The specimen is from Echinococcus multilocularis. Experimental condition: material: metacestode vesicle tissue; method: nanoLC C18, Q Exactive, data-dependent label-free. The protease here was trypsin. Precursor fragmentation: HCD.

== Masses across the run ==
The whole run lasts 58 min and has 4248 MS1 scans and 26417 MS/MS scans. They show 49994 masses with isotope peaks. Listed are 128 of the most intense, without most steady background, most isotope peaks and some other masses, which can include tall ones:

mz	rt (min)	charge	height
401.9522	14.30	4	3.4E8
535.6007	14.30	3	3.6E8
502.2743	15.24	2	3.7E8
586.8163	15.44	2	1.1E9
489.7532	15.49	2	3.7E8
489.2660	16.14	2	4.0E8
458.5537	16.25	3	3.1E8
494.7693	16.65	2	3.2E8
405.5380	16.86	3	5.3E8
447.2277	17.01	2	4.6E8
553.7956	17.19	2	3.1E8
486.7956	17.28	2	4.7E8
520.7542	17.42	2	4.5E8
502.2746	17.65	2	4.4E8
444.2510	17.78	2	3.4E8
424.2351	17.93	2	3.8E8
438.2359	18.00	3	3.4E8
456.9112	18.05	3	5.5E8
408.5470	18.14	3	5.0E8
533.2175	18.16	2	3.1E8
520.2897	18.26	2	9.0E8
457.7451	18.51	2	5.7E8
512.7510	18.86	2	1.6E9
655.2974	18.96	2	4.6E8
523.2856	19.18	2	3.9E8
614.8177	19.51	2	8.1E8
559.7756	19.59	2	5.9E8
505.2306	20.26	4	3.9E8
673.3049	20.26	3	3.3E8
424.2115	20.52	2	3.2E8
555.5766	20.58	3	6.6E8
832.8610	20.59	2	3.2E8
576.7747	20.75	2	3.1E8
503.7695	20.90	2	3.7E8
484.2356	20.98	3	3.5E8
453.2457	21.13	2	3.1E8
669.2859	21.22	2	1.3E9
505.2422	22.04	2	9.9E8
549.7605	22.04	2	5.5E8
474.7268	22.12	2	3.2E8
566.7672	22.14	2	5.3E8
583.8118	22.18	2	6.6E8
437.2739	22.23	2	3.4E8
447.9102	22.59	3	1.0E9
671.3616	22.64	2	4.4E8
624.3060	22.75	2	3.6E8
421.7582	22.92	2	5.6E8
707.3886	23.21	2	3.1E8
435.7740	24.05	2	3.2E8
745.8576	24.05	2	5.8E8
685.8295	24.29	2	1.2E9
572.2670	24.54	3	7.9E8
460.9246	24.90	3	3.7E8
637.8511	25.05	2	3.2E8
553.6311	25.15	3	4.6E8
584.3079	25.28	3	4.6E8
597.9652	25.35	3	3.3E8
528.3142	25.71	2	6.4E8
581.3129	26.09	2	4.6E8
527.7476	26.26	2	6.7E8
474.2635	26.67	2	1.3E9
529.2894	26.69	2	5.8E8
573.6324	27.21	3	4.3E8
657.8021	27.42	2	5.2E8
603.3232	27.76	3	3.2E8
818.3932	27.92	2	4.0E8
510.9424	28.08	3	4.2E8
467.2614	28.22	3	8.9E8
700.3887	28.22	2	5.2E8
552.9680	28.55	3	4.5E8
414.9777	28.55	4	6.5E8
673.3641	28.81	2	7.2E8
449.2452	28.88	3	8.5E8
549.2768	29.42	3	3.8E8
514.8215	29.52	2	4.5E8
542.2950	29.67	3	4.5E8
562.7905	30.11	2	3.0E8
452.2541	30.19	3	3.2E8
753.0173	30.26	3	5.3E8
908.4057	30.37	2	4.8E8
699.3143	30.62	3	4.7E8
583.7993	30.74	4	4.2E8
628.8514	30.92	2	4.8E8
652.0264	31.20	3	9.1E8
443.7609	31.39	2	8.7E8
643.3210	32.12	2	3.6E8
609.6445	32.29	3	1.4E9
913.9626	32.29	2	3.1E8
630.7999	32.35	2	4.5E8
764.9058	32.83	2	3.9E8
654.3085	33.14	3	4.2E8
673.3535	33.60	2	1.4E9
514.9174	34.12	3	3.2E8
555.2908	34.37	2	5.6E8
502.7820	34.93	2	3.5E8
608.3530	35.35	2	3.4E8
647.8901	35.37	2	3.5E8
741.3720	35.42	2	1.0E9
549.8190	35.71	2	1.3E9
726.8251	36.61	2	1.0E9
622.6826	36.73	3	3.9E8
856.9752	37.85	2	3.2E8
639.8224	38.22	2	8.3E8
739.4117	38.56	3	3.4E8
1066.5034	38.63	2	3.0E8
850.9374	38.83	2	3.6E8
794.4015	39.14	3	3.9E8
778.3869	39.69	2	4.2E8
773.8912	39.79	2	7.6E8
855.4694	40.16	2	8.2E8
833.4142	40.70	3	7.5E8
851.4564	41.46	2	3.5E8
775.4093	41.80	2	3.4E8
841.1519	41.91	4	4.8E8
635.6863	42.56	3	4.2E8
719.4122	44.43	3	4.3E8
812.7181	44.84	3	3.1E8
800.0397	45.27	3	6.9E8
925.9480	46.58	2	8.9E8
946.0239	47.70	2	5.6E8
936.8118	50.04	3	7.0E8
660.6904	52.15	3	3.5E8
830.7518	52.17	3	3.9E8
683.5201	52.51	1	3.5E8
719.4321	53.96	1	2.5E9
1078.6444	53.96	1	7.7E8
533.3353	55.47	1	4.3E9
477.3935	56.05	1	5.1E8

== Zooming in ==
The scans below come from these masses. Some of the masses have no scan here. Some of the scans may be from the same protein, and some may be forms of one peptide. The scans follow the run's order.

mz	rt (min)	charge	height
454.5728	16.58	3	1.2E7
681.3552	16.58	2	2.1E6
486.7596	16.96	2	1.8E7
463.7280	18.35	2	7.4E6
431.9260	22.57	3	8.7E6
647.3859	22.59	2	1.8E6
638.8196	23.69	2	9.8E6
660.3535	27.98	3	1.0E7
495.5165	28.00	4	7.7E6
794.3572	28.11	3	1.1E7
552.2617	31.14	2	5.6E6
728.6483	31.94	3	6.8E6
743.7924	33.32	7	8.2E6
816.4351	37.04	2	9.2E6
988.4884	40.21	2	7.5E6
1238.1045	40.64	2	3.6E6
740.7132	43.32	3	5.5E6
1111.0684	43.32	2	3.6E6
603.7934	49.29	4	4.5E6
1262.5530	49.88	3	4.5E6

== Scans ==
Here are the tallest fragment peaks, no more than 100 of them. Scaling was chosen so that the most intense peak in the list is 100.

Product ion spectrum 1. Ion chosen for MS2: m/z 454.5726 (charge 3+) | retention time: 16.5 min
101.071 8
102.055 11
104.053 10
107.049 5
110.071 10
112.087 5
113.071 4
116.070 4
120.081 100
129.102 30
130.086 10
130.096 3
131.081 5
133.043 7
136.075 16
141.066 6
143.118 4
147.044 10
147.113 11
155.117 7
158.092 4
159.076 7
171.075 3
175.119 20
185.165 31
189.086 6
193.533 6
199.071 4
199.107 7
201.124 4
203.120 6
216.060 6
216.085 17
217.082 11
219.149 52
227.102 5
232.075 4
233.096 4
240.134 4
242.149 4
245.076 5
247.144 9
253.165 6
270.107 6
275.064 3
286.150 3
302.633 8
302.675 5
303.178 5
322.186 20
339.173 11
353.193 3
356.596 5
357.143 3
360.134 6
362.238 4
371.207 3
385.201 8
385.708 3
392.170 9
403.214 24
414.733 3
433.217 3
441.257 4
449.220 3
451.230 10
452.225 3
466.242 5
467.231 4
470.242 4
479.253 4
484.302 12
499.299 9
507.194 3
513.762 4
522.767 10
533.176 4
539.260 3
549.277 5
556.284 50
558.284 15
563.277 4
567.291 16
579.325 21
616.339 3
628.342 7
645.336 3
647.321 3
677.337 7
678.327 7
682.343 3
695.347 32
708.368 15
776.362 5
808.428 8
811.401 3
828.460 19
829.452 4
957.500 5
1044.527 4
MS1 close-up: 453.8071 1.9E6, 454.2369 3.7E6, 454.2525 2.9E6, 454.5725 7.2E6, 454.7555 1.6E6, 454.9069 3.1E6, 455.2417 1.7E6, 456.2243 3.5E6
Identified fragments: y1 (147.113); y3 (362.238); y4 (499.299); y5 (628.342); y7 (828.460); y7^2 (414.733); y8 (957.500); y8^2 (479.253); y9 (1044.527); y9^2 (522.767); y10^2 (558.284); b2 (247.144); y1-H2O (129.102); y1-NH3 (130.086); y8-H2O^2 (470.242); y9-H2O^2 (513.762); y10-H2O^2 (549.277); a2 (219.149); HSK internal (353.193); E immonium (102.055); H immonium (110.071); F immonium (120.081)
Proposed peptide: FVASESLEHSKK [99%]
Source protein: Family C2 unassigned peptidase (C02 family) (EmuJ_000319100, A0A068XZA3)
Likely interfering peptide: VLQTYQR, charge 2, m/z 454.25; its peaks: y1 (175.119); y2 (303.178); y3 (466.242); y4 (567.291); y5 (695.347); y6 (808.428)

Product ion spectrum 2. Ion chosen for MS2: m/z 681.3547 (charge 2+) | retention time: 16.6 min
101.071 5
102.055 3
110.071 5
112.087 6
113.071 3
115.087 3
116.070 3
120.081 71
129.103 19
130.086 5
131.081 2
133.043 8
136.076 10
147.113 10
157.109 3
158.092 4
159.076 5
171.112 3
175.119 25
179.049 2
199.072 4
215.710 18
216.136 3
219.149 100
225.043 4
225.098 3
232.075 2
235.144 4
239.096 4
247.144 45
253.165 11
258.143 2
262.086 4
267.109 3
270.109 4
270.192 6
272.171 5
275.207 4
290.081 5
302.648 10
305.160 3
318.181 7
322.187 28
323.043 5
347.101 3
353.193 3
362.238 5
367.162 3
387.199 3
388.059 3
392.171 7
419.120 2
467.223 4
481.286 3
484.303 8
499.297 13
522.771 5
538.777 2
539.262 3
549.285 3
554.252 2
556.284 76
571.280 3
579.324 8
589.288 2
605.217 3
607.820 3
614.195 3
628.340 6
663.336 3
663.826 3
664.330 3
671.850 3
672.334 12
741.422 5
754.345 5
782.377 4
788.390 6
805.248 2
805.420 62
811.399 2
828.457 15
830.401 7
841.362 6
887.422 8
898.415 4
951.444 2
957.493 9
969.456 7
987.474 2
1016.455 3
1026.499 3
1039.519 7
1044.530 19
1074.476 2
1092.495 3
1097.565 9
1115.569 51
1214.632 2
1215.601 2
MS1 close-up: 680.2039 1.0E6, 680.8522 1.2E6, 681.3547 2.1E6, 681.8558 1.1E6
The same neutral mass as scan 1, in a different charge state and at about the same time. Shared peaks include that scan's y1, y3, y4, y5, y7, y8, y9 and y9^2.
Identified fragments: y1 (147.113); y2 (275.207); y3 (362.238); y4 (499.297); y5 (628.340); y6 (741.422); y7 (828.457); y8 (957.493); y9 (1044.530); y9^2 (522.771); y10 (1115.569); y11 (1214.632); y11^2 (607.820); b2 (247.144); b3 (318.181); b11 (1215.601); y1-H2O (129.103); y1-NH3 (130.086); y4-H2O (481.286); y10-H2O (1097.565); y10-H2O^2 (549.285); b4-H2O (387.199); a2 (219.149); AS-CO internal (131.081); AS internal (159.076); VA internal (171.112); SK internal (216.136); HS internal (225.098); VAS internal (258.143); EH internal (267.109); HSK internal (353.193); SLEH internal (467.223); E immonium (102.055); H immonium (110.071); F immonium (120.081)
Proposed peptide: FVASESLEHSKK [99%]
Source protein: Family C2 unassigned peptidase (C02 family) (EmuJ_000319100, A0A068XZA3)

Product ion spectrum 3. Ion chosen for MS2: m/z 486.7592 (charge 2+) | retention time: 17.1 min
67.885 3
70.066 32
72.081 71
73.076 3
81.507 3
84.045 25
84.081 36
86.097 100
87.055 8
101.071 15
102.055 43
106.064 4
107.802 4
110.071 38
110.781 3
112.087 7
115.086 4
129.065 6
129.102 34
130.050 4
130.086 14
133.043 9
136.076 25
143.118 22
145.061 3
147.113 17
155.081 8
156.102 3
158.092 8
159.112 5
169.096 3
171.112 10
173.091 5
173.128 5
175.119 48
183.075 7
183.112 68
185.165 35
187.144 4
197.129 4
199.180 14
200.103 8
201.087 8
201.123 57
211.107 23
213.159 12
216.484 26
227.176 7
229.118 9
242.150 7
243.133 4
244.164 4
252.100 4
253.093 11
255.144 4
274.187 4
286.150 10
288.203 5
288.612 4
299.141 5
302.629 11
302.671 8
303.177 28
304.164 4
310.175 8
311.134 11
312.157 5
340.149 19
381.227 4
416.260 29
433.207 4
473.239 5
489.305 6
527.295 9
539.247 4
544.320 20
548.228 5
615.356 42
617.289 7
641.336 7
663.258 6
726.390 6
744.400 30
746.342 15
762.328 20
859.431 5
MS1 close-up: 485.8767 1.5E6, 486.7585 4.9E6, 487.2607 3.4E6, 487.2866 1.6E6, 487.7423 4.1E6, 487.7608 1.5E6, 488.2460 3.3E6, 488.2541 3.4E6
Identified fragments: y1 (175.119); y2 (303.177); y3 (416.260); y4 (544.320); y5 (615.356); y6 (744.400); b2 (229.118); y1-NH3 (158.092); y2-NH3 (286.150); y4-NH3 (527.295); y6-H2O (726.390); b2-H2O (211.107); b3-H2O (340.149); b5-H2O (539.247); a1 (102.055); a2 (201.123); EA-CO internal (173.091); EA-H2O internal (183.075); AQ internal (200.103); EA internal (201.087); QL internal (242.150); V immonium (72.081); E-H2O immonium (84.045); L/I immonium (86.097); Q immonium (101.071); R-NH3 immonium (112.087)
Proposed peptide: EVEAQLQR [99%]
Source protein: Family C2 unassigned peptidase (C02 family) (EmuJ_000319100, A0A068XZA3)

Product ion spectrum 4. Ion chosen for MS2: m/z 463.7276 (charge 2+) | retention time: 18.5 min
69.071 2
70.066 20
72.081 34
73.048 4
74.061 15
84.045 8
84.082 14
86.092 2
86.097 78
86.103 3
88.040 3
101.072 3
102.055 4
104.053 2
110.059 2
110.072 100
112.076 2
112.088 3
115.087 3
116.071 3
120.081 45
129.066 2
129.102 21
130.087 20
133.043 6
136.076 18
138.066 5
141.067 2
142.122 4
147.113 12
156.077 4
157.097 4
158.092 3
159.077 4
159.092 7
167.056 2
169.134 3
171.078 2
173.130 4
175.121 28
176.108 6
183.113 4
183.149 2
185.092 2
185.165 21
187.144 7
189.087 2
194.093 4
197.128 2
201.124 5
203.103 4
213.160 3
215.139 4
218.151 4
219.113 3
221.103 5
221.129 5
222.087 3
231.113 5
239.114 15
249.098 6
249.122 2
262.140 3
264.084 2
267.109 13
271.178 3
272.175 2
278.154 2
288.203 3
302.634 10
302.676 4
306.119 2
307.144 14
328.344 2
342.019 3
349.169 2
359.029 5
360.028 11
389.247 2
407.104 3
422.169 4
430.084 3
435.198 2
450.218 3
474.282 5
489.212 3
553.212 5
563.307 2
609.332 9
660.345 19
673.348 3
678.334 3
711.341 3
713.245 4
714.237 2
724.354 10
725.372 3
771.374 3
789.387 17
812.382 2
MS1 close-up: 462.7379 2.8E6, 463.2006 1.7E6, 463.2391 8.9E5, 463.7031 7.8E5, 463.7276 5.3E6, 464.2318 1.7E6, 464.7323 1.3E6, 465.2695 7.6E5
Identified fragments: y1 (175.121); y2 (288.203); y3 (474.282); y5 (660.345); y6 (789.387); b2 (267.109); y1-NH3 (158.092); y2-NH3 (271.178); y6-H2O (771.374); b2-H2O (249.098); b3-H2O (306.119); a2 (239.114); E-H2O immonium (84.045); L/I immonium (86.097); E immonium (102.055); H immonium (110.072); R-NH3 immonium (112.088); W immonium (159.092)
Proposed peptide: HEGEWLR [99%]
Source protein: Family C2 unassigned peptidase (C02 family) (EmuJ_000319100, A0A068XZA3)

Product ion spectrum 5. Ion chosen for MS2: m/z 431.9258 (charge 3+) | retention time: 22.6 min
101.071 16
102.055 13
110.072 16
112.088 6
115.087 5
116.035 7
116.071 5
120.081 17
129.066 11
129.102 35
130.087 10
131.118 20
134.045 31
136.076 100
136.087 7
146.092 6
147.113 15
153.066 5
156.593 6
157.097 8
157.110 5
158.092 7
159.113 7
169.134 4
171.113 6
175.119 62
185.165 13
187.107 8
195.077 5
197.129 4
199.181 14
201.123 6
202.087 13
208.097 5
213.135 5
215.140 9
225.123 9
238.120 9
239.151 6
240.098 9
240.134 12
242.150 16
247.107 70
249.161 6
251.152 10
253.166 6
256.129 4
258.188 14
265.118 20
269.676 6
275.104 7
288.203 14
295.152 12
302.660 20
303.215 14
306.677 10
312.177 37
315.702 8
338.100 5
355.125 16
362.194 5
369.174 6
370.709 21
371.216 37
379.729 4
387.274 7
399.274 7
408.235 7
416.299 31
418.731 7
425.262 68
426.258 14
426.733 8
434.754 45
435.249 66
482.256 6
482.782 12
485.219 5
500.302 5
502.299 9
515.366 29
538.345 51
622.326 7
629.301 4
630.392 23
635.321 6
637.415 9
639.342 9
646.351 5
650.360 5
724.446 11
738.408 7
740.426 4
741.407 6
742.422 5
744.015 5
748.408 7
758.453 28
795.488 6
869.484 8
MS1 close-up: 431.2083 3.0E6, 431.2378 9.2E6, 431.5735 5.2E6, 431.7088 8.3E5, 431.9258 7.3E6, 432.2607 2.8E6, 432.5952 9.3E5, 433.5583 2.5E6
Identified fragments: y1 (175.119); y2 (312.177); y2^2 (156.593); y3 (425.262); y3^2 (213.135); y4 (538.345); y4^2 (269.676); y5 (637.415); y6 (724.446); y7 (795.488); y1-H2O (157.110); y1-NH3 (158.092); y2-NH3 (295.152); y3-NH3 (408.235); b2-H2O (239.151); b2-NH3 (240.134); b2-H2O^2 (120.081); b3-NH3 (369.174); b4-NH3 (482.256); b6-H2O (639.342); b7-H2O (738.408); a1 (101.071); E immonium (102.055); H immonium (110.072); R-NH3 immonium (112.088)
Proposed peptide: QKEIASVILHR [99%]
Source protein: Family C2 unassigned peptidase (C02 family) (EmuJ_000319100, A0A068XZA3)
Likely interfering peptide: EYLQQDVLRK, charge 3, m/z 431.24; its peaks: y1 (147.113); y2 (303.215); y3 (416.299); y4 (515.366); y5 (630.392); y6 (758.453)

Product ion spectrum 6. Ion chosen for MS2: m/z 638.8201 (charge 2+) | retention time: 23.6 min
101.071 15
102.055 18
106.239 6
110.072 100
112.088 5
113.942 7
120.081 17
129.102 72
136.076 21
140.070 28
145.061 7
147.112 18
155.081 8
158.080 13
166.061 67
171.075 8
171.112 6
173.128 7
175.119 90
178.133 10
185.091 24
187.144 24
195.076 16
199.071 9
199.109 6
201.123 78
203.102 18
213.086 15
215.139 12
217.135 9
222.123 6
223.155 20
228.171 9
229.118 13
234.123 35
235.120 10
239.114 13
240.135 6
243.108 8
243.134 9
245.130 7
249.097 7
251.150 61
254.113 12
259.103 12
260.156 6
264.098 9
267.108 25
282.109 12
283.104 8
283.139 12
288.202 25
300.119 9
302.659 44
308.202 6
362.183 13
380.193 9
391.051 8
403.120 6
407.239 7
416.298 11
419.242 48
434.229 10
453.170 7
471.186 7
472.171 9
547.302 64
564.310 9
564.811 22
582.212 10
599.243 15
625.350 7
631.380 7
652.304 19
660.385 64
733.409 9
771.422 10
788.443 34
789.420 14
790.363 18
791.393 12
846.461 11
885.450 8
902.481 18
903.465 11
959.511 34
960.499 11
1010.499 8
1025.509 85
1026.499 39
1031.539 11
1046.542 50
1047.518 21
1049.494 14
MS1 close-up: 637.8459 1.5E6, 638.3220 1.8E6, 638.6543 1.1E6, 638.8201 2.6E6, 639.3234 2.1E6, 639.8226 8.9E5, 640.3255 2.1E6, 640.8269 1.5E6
Identified fragments: y1 (175.119); y2 (288.202); y3 (419.242); y4 (547.302); y5 (660.385); y6 (788.443); y7 (902.481); y8 (959.511); y9 (1046.542); y6-NH3 (771.422); y7-NH3 (885.450); b2-H2O (213.086); b3-H2O (300.119); b5-H2O (471.186); b5-NH3 (472.171); b6-H2O (599.243); a1 (102.055); a2 (203.102); SGN internal (259.103); Q immonium (101.071); R-NH3 immonium (112.088)
Proposed peptide: ETSGNQLQMIR [99%]
Source protein: Family C2 unassigned peptidase (C02 family) (EmuJ_000319100, A0A068XZA3)

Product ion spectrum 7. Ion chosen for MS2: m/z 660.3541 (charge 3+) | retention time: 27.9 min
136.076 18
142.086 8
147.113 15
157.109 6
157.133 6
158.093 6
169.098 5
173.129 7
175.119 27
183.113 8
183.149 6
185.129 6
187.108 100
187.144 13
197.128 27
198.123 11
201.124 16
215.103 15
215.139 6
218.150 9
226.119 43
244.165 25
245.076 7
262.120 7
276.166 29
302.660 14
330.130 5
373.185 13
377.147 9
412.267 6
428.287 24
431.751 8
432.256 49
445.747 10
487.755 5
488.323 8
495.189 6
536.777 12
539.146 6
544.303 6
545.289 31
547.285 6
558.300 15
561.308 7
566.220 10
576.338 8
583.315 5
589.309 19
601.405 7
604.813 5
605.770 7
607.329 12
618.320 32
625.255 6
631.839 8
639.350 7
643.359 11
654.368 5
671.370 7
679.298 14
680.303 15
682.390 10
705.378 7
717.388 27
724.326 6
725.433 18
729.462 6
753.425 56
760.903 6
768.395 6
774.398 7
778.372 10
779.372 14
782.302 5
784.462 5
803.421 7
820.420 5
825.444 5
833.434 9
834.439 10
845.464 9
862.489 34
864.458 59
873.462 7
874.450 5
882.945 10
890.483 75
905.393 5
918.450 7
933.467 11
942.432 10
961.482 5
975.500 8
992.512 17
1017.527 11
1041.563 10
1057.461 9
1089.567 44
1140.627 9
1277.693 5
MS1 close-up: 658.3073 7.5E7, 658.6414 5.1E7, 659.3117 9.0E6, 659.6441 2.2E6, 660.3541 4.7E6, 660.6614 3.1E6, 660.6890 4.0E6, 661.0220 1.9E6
Identified fragments: y1 (175.119); y4 (432.256); y5 (547.285); y6 (618.320); y7 (717.388); y8 (864.458); y9 (992.512); y10 (1089.567); y10^2 (545.289); b5 (583.315); b6 (682.390); b7 (753.425); b8 (890.483); b8^2 (445.747); b10^2 (558.300); b11^2 (631.839); b14^2 (774.398); y1-H2O (157.109); y1-NH3 (158.093); y9-H2O^2 (487.755); y10-NH3^2 (536.777); y11-H2O^2 (604.813); b8-NH3 (873.462); a7 (725.433); a8 (862.489); PQF internal (373.185)
Proposed peptide: RPSELVAHPQFVADGLSR [99%]
Source protein: Family C2 unassigned peptidase (C02 family) (EmuJ_000319100, A0A068XZA3)

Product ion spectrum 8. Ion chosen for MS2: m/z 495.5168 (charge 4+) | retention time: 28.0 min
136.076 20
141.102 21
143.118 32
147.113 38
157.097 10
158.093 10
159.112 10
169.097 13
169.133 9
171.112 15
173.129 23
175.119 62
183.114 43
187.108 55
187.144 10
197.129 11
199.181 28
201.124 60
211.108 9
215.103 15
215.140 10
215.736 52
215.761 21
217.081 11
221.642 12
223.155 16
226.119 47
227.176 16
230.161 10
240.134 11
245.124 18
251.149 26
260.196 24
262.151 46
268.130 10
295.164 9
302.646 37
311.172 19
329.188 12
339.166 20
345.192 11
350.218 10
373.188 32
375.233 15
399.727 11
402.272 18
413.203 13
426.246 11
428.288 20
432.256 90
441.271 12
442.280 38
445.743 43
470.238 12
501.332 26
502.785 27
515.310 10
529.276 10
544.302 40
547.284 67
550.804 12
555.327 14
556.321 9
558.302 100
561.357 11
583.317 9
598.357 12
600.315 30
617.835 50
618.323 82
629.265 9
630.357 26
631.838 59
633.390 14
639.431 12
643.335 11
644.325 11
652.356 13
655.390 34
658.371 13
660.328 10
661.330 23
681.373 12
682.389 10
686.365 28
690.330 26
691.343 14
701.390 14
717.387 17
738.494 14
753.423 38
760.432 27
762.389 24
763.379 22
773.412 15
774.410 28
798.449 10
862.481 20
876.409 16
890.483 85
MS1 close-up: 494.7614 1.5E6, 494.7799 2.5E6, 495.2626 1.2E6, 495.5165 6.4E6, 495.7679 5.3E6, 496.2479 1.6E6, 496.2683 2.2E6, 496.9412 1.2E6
Same neutral mass as scan 7, in a different charge state and at about the same time. Recurring here: scan 7's b10^2, b11^2, b14^2, y1, y4, y5, y6 and y7.
Identified fragments: y1 (175.119); y2 (262.151); y3 (375.233); y4 (432.256); y5 (547.284); y6 (618.323); y7 (717.387); b4 (470.238); b5 (583.317); b6 (682.389); b7 (753.423); b8 (890.483); b8^2 (445.743); b10^2 (558.302); b11^2 (631.838); b12^2 (681.373); b14^2 (774.410); y1-NH3 (158.093); y2-NH3 (245.124); y5-H2O (529.276); y6-H2O (600.315); a5 (555.327); PQF internal (373.188)
Proposed peptide: RPSELVAHPQFVADGLSR [99%]
Source protein: Family C2 unassigned peptidase (C02 family) (EmuJ_000319100, A0A068XZA3)

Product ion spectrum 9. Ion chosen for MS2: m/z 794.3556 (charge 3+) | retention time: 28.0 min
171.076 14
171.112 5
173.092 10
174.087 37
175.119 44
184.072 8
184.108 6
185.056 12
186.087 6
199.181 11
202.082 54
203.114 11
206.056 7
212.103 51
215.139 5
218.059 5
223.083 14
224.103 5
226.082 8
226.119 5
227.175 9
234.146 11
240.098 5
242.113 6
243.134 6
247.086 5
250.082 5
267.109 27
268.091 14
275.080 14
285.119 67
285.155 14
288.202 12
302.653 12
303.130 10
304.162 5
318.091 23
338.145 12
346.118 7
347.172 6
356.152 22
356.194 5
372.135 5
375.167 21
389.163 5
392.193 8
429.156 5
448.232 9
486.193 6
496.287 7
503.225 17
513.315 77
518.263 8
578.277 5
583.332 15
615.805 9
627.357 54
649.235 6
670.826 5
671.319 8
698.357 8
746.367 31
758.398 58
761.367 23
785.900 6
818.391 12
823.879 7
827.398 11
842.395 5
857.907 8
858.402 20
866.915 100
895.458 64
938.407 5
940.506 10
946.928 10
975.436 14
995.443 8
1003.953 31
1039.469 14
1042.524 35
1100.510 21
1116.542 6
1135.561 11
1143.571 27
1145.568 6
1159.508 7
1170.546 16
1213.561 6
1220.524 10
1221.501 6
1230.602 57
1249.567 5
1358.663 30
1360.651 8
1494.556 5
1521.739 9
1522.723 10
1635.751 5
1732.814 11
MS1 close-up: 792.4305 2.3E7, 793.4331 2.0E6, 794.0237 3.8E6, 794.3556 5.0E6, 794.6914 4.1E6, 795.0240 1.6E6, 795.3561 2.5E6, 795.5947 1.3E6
Identified fragments: y1 (175.119); y2 (288.202); y4 (513.315); y5 (627.357); y6 (758.398); y7 (895.458); y7^2 (448.232); y8 (1042.524); y9 (1143.571); y10 (1230.602); y10^2 (615.805); y11 (1358.663); y12 (1521.739); y12^2 (761.367); y13^2 (818.391); y14 (1732.814); y14^2 (866.915); y15^2 (946.928); y16^2 (975.436); y17^2 (1003.953); y18^2 (1039.469); b2 (202.082); b3 (303.130); y4-NH3 (496.287); y11-H2O^2 (670.826); y11-NH3^2 (671.319); y14-H2O^2 (857.907); y14-NH3^2 (858.402); y17-NH3^2 (995.443); b2-H2O (184.072); b2-NH3 (185.056); b3-H2O (285.119); b4-H2O (356.152); a2 (174.087); TA internal (173.092); PN-CO internal (184.108); AGG internal (186.087); PN internal (212.103); GC(+57.02) internal (218.059); PQ internal (226.119); GGC(+57.02) internal (275.080); AGGC(+57.02) internal (346.118); C(+57.02)PN internal (372.135); PNY internal (375.167); GC(+57.02)PN internal (429.156); PNYQ internal (503.225)
Proposed peptide: NSTAGGC(+57.02)PNYQSTFHMNPQIR with an M+1 precursor [99%]
Source protein: Family C2 unassigned peptidase (C02 family) (EmuJ_000319100, A0A068XZA3)

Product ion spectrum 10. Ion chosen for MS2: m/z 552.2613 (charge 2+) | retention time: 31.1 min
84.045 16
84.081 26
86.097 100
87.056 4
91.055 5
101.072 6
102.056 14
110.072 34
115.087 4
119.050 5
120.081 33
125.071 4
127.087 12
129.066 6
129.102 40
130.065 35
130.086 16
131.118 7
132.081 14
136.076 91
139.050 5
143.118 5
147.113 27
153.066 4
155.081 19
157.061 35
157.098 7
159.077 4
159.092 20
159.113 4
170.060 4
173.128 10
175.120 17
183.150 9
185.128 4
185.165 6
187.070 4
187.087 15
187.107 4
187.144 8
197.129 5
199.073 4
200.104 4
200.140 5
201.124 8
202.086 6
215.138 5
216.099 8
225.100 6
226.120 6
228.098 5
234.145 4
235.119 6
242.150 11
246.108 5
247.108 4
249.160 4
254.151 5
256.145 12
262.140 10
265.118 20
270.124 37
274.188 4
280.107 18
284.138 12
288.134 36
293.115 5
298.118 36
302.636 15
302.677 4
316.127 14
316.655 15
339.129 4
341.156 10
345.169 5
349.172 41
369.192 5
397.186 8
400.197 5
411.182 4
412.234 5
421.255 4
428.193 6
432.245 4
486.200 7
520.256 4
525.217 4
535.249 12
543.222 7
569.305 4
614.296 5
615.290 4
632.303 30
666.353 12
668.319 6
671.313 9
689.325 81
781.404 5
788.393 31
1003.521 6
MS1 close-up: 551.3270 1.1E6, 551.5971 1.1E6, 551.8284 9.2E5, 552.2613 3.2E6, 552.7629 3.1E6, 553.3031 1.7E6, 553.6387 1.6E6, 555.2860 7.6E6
Identified fragments: y1 (147.113); y2 (262.140); y3 (349.172); y4 (535.249); y5 (632.303); y5^2 (316.655); y6 (689.325); y6^2 (345.169); y7 (788.393); b2 (316.127); y1-H2O (129.102); y1-NH3 (130.086); y5-H2O (614.296); y6-H2O (671.313); b2-H2O (298.118); b3-H2O (397.186); a1 (102.056); a2 (288.134); VGP internal (254.151); GPWS internal (428.193); PWSD internal (486.200); E-H2O immonium (84.045); K-NH3 immonium (84.081); W immonium (159.092)
Proposed peptide: EWVGPWSDK [99%]
Source protein: Family C2 unassigned peptidase (C02 family) (EmuJ_000319100, A0A068XZA3)

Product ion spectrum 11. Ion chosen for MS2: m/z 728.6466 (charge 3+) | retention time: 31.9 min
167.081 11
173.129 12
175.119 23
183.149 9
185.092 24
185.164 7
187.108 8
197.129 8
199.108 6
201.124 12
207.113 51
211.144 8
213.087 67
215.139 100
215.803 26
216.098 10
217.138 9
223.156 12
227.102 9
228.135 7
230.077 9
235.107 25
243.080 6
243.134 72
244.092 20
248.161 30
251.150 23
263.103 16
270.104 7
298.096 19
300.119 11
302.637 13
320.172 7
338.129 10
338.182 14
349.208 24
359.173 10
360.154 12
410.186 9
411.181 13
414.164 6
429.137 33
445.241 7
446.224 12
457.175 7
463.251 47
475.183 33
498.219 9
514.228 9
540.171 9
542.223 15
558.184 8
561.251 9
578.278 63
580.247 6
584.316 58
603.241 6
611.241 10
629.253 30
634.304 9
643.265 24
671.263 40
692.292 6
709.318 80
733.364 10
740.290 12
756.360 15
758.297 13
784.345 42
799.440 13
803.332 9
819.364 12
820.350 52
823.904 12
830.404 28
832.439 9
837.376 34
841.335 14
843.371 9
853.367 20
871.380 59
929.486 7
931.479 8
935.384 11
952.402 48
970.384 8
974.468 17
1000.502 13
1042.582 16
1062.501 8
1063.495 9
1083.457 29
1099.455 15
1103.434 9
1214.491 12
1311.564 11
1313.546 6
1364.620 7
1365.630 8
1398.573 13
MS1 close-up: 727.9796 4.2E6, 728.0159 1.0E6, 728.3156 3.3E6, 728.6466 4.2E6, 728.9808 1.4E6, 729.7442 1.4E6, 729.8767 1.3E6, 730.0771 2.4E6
Identified fragments: y2 (248.161); y3 (349.208); y4 (463.251); y5 (578.278); y6 (709.318); y7 (837.376); y8 (952.402); y10 (1214.491); y11 (1311.564); y12 (1398.573); b2 (243.134); b5 (671.263); b6 (784.345); b7 (871.380); b9 (1083.457); y4-H2O (445.241); y4-NH3 (446.224); y5-NH3 (561.251); y6-NH3 (692.292); y7-H2O (819.364); y7-NH3 (820.350); y7-H2O^2 (410.186); y8-NH3 (935.384); b7-H2O (853.367); a2 (215.139); a5 (643.265); SP-H2O internal (167.081); LS-CO internal (173.129); SP internal (185.092); LS internal (201.124); PD internal (213.087); NT internal (216.098); HL-CO internal (223.156); DN internal (230.077); DF-CO internal (235.107); DQ internal (244.092); HL internal (251.150); DF internal (263.103); C(+57.02)H internal (298.096); SPD internal (300.119); HLS-H2O internal (320.172); HLS internal (338.182); PDF internal (360.154); C(+57.02)HL internal (411.181); MC(+57.02)H internal (429.137); PDFD internal (475.183); MC(+57.02)HL internal (542.223); PDFDQ internal (603.241)
Proposed peptide: LEMC(+57.02)HLSPDFDQMDNTTK with an M+2 precursor [99%]
Source protein: Family C2 unassigned peptidase (C02 family) (EmuJ_000319100, A0A068XZA3)

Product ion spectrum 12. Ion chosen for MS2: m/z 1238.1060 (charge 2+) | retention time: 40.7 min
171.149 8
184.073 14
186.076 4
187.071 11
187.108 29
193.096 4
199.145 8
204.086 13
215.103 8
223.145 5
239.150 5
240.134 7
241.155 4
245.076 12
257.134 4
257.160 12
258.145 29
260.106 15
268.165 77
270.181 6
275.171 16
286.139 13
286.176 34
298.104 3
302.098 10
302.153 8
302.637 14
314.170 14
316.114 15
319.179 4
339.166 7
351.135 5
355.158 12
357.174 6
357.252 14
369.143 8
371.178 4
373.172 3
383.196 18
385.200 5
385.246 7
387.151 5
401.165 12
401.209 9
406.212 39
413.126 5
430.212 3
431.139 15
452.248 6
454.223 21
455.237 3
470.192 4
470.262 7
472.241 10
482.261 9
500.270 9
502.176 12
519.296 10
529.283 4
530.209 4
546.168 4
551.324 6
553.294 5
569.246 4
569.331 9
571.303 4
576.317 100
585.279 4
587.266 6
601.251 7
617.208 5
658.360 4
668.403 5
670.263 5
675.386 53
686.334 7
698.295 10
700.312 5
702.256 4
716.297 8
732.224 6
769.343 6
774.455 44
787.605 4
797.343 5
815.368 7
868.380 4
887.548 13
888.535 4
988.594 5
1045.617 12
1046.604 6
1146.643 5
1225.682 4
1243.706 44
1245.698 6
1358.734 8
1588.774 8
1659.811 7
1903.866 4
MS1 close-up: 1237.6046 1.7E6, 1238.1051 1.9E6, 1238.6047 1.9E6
Identified fragments: y2 (275.171); y3 (406.212); y4 (519.296); y5 (576.317); y6 (675.386); y7 (774.455); y8 (887.548); y9 (988.594); y10 (1045.617); y11 (1146.643); y12 (1243.706); y13 (1358.734); y15 (1588.774); y16 (1659.811); b2 (187.108); b3 (286.176); b4 (385.246); b5 (500.270); b6 (571.303); b7 (686.334); b8 (815.368); y2-H2O (257.160); y2-NH3 (258.145); y6-NH3 (658.360); y12-H2O (1225.682); b3-H2O (268.165); b5-H2O (482.261); b6-H2O (553.294); a4 (357.252); VV-CO internal (171.149); DA internal (187.071); VV internal (199.145); VD internal (215.103); DE internal (245.076); MQ internal (260.106); VGL internal (270.181); VDA internal (286.139); ADE-H2O internal (298.104); DAD internal (302.098); GLM internal (302.153); VVD internal (314.170); ADE internal (316.114); PTGT internal (357.174); ADEA internal (387.151); VDAD internal (401.165); GLMQ internal (430.212); DADE internal (431.139); PTGTI internal (470.262); PTGTIV internal (569.331)
Proposed peptide: VSVVDADEADDDPTGTIVVGLMQK with an M+1 precursor [99%]
Source protein: Family C2 unassigned peptidase (C02 family) (EmuJ_000319100, A0A068XZA3)

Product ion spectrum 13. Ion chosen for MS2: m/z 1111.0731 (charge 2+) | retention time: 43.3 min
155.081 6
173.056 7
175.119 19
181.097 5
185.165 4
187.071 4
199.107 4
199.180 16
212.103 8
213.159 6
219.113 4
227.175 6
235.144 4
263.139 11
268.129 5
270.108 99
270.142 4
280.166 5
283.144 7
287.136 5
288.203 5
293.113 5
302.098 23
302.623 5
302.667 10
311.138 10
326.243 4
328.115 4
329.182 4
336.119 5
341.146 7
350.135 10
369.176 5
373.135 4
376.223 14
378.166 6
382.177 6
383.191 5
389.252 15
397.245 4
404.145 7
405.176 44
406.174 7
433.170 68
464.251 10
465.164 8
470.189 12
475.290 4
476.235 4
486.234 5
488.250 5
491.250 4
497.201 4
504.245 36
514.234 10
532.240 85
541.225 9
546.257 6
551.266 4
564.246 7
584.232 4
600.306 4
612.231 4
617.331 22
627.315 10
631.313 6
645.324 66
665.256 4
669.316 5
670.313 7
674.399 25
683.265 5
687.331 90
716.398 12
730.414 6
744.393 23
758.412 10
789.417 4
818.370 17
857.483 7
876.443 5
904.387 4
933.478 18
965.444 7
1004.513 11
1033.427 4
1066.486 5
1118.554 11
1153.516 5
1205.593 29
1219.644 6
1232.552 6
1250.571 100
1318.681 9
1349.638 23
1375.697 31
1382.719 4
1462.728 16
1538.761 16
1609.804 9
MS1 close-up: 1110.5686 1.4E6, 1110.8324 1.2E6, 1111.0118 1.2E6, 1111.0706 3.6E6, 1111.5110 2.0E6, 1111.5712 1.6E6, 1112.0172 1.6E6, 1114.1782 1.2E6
Identified fragments: y4 (476.235); y6 (687.331); y7 (818.370); y8 (965.444); y9 (1066.486); y10 (1153.516); y11 (1250.571); y12 (1349.638); y13 (1462.728); b2 (227.175); b7 (758.412); y3-H2O (329.182); y6-H2O (669.316); y11-H2O (1232.552); a2 (199.180); a7 (730.414); PGD internal (270.108); GDY internal (336.119); PNE internal (341.146); NEE internal (373.135); YVI internal (376.223); DYV internal (378.166); IPGD internal (383.191); IVPS internal (397.245); PGDY internal (433.170); PNEE internal (470.189); YVIV internal (475.290); DYVI internal (491.250); PGDYV internal (532.240); PNEEA internal (541.225); PSTFM internal (564.246); PGDYVI internal (645.324); y6-H2O isotope (670.313)
Proposed peptide: LIPGDYVIVPSTFMPNEEAK with an M+1 precursor [99%]
Source protein: Family C2 unassigned peptidase (C02 family) (EmuJ_000319100, A0A068XZA3)

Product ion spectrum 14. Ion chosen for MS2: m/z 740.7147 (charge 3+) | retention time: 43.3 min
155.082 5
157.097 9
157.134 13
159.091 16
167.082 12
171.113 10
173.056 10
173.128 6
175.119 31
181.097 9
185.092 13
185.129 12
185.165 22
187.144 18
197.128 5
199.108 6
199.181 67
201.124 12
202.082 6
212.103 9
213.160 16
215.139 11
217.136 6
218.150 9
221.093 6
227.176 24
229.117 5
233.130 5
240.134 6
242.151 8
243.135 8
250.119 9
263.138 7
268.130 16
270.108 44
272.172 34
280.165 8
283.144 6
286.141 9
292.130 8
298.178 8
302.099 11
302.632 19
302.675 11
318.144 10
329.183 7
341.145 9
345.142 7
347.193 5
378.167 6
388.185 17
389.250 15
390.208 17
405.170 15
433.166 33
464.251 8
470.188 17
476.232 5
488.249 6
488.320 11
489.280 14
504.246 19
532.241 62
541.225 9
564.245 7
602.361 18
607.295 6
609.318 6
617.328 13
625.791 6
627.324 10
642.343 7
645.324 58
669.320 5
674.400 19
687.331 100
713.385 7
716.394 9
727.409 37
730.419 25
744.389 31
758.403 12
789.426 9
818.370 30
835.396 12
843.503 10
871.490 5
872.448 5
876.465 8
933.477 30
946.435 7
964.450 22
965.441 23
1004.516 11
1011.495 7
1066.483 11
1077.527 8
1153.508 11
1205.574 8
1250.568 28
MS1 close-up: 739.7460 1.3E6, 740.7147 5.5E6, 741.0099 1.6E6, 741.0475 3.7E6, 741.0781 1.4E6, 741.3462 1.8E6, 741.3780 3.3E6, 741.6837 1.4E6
Identified fragments: y2 (218.150); y3 (347.193); y4 (476.232); y6 (687.331); y7 (818.370); y8 (965.441); y9 (1066.483); y10 (1153.508); y11 (1250.568); y11^2 (625.791); b2 (227.176); b7 (758.403); b8 (871.490); y2-NH3 (201.124); y3-H2O (329.183); y6-H2O (669.320); a2 (199.181); PST-H2O internal (268.130); PGD internal (270.108); PST internal (286.141); PNE internal (341.145); DYV internal (378.167); PNEE internal (470.188); PGDYV internal (532.241); PNEEA internal (541.225); PSTFM internal (564.245); PGDYVI internal (645.324)
Proposed peptide: LIPGDYVIVPSTFMPNEEAK [99%]
Source protein: Family C2 unassigned peptidase (C02 family) (EmuJ_000319100, A0A068XZA3)

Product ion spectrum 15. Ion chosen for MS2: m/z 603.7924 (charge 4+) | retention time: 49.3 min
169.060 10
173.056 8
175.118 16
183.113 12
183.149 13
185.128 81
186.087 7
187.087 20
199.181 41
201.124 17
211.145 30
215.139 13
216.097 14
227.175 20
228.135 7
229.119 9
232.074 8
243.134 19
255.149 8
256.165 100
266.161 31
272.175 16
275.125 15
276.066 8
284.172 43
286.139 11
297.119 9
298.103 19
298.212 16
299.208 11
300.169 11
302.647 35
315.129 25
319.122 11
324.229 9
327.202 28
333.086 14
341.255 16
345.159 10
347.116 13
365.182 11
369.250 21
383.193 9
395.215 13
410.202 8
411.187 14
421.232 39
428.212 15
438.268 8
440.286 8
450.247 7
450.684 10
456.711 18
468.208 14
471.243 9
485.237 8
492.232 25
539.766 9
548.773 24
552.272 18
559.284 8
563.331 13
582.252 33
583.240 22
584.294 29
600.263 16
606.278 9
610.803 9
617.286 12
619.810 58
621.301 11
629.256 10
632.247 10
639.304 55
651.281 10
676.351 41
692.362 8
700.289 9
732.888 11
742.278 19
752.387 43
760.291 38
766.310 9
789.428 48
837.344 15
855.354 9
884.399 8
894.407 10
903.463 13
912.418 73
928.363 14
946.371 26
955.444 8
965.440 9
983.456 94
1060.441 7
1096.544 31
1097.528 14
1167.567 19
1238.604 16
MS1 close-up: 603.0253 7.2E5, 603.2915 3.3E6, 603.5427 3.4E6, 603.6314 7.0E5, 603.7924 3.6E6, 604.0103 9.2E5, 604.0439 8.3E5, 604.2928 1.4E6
Identified fragments: y2 (284.172); y3 (421.232); y4 (552.272); y5 (639.304); y6 (752.387); y7 (912.418); y7^2 (456.711); y8 (983.456); y8^2 (492.232); y9 (1096.544); y9^2 (548.773); y10 (1167.567); y10^2 (584.294); y11 (1238.604); y11^2 (619.810); y12^2 (676.351); y13^2 (732.888); b2 (186.087); b3 (315.129); b4 (428.212); b5 (485.237); b6 (600.263); b7 (760.291); b8 (946.371); y2-H2O (266.161); y5-H2O (621.301); y7-H2O (894.407); y8-H2O (965.440); y9-H2O^2 (539.766); y11-H2O^2 (610.803); b2-NH3 (169.060); b3-H2O (297.119); b3-NH3 (298.103); b4-H2O (410.202); b4-NH3 (411.187); b5-NH3 (468.208); b6-H2O (582.252); b6-NH3 (583.240); b7-H2O (742.278); b8-H2O (928.363); GD internal (173.056); LS-H2O internal (183.113); IA internal (185.128); LI-CO internal (199.181); LS internal (201.124); EL-CO internal (215.139); LI internal (227.175); AC(+57.02) internal (232.074); EL internal (243.134); IAA internal (256.165); WL-CO internal (272.175); HH internal (275.125); DC(+57.02) internal (276.066); LGD internal (286.139); LIA internal (298.212); WL internal (300.169); C(+57.02)W-CO internal (319.122); AALA internal (327.202); GDC(+57.02) internal (333.086); LAC(+57.02) internal (345.159); C(+57.02)W internal (347.116); LIAA internal (369.250)
Proposed peptide: QGELGDC(+57.02)WLIAALAC(+57.02)LSMHHK with an M+2 precursor [99%]
Source protein: Family C2 unassigned peptidase (C02 family) (EmuJ_000319100, A0A068XZA3)

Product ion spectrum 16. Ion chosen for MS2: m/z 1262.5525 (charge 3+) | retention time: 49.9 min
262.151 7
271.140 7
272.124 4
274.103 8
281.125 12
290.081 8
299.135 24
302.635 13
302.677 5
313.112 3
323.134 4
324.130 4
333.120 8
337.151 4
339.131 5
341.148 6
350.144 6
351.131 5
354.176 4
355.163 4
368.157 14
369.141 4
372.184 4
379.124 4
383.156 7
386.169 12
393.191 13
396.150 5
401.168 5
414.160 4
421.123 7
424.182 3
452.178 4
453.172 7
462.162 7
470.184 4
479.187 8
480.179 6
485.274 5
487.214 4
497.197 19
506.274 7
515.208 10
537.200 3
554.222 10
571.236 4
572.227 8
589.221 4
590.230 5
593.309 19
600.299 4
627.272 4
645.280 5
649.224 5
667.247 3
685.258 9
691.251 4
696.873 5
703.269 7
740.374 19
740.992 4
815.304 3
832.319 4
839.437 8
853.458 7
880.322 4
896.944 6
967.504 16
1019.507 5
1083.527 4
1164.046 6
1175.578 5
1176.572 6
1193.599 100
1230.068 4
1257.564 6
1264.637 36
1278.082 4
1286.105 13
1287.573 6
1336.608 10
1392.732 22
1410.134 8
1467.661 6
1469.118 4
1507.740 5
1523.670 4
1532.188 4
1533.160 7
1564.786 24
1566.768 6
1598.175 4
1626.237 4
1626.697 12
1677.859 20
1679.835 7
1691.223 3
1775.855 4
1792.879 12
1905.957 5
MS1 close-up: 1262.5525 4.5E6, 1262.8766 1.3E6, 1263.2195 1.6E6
Identified fragments: y2 (262.151); y3 (393.191); y4 (506.274); y5 (593.309); y6 (740.374); y7 (853.458); y8 (967.504); y10 (1193.599); y11 (1264.637); y12 (1392.732); y12^2 (696.873); y13 (1507.740); y14 (1564.786); y15 (1677.859); y15^2 (839.437); y16 (1792.879); y16^2 (896.944); y17 (1905.957); y19^2 (1083.527); y22^2 (1257.564); y23^2 (1286.105); y24^2 (1336.608); y25^2 (1410.134); y26^2 (1467.661); y27^2 (1532.188); y29^2 (1626.237); y10-H2O (1175.578); y10-NH3 (1176.572); y16-NH3 (1775.855); y27-NH3^2 (1523.670); b4-H2O (299.135); b5-H2O (386.169); b6-H2O (515.208); b7-H2O (572.227); b8-H2O (703.269); b9-H2O (832.319); SEG internal (274.103); C(+57.02)E internal (290.081); PEN-H2O internal (323.134); PEN internal (341.148); GDKA internal (372.184); DLGD internal (401.168); MC(+57.02)E internal (421.123)
Proposed peptide: GGTTSEGMEDFTGGMC(+57.02)EMIDLGDKAPENLFSIMSR with an M+2 precursor [99%]
Source protein: Family C2 unassigned peptidase (C02 family) (EmuJ_000319100, A0A068XZA3)

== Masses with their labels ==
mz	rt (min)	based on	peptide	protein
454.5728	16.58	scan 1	FVASESLEHSKK	Family C2 unassigned peptidase (C02 family) (A0A068XZA3)
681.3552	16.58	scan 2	FVASESLEHSKK	Family C2 unassigned peptidase (C02 family) (A0A068XZA3)
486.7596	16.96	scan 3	EVEAQLQR	Family C2 unassigned peptidase (C02 family) (A0A068XZA3)
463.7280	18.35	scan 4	HEGEWLR	Family C2 unassigned peptidase (C02 family) (A0A068XZA3)
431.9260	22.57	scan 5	QKEIASVILHR	Family C2 unassigned peptidase (C02 family) (A0A068XZA3)
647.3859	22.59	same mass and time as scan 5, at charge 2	QKEIASVILHR	Family C2 unassigned peptidase (C02 family) (A0A068XZA3)
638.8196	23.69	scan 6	ETSGNQLQMIR	Family C2 unassigned peptidase (C02 family) (A0A068XZA3)
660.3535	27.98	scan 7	RPSELVAHPQFVADGLSR	Family C2 unassigned peptidase (C02 family) (A0A068XZA3)
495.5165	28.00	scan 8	RPSELVAHPQFVADGLSR	Family C2 unassigned peptidase (C02 family) (A0A068XZA3)
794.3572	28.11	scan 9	NSTAGGC(+57.02)PNYQSTFHMNPQIR with an M+1 precursor	Family C2 unassigned peptidase (C02 family) (A0A068XZA3)
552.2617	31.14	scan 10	EWVGPWSDK	Family C2 unassigned peptidase (C02 family) (A0A068XZA3)
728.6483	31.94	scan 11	LEMC(+57.02)HLSPDFDQMDNTTK with an M+2 precursor	Family C2 unassigned peptidase (C02 family) (A0A068XZA3)
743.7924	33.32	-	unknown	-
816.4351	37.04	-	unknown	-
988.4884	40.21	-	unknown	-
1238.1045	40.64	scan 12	VSVVDADEADDDPTGTIVVGLMQK with an M+1 precursor	Family C2 unassigned peptidase (C02 family) (A0A068XZA3)
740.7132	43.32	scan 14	LIPGDYVIVPSTFMPNEEAK	Family C2 unassigned peptidase (C02 family) (A0A068XZA3)
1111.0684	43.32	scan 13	LIPGDYVIVPSTFMPNEEAK with an M+1 precursor	Family C2 unassigned peptidase (C02 family) (A0A068XZA3)
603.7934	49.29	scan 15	QGELGDC(+57.02)WLIAALAC(+57.02)LSMHHK with an M+2 precursor	Family C2 unassigned peptidase (C02 family) (A0A068XZA3)
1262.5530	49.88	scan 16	GGTTSEGMEDFTGGMC(+57.02)EMIDLGDKAPENLFSIMSR with an M+2 precursor	Family C2 unassigned peptidase (C02 family) (A0A068XZA3)

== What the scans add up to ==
- Scans 1, 2, 3, 4, 5, 6, 7, 8, 9, 10, 11, 12, 13, 14, 15 and 16: 13 peptides of Family C2 unassigned peptidase (C02 family) (EmuJ_000319100, A0A068XZA3). These scans cover residues 53-63, 65-76, 81-88, 119-136, 141-161, 252-286, 329-339, 349-357, 396-413, 426-477 and 534-553 of its 763 residues.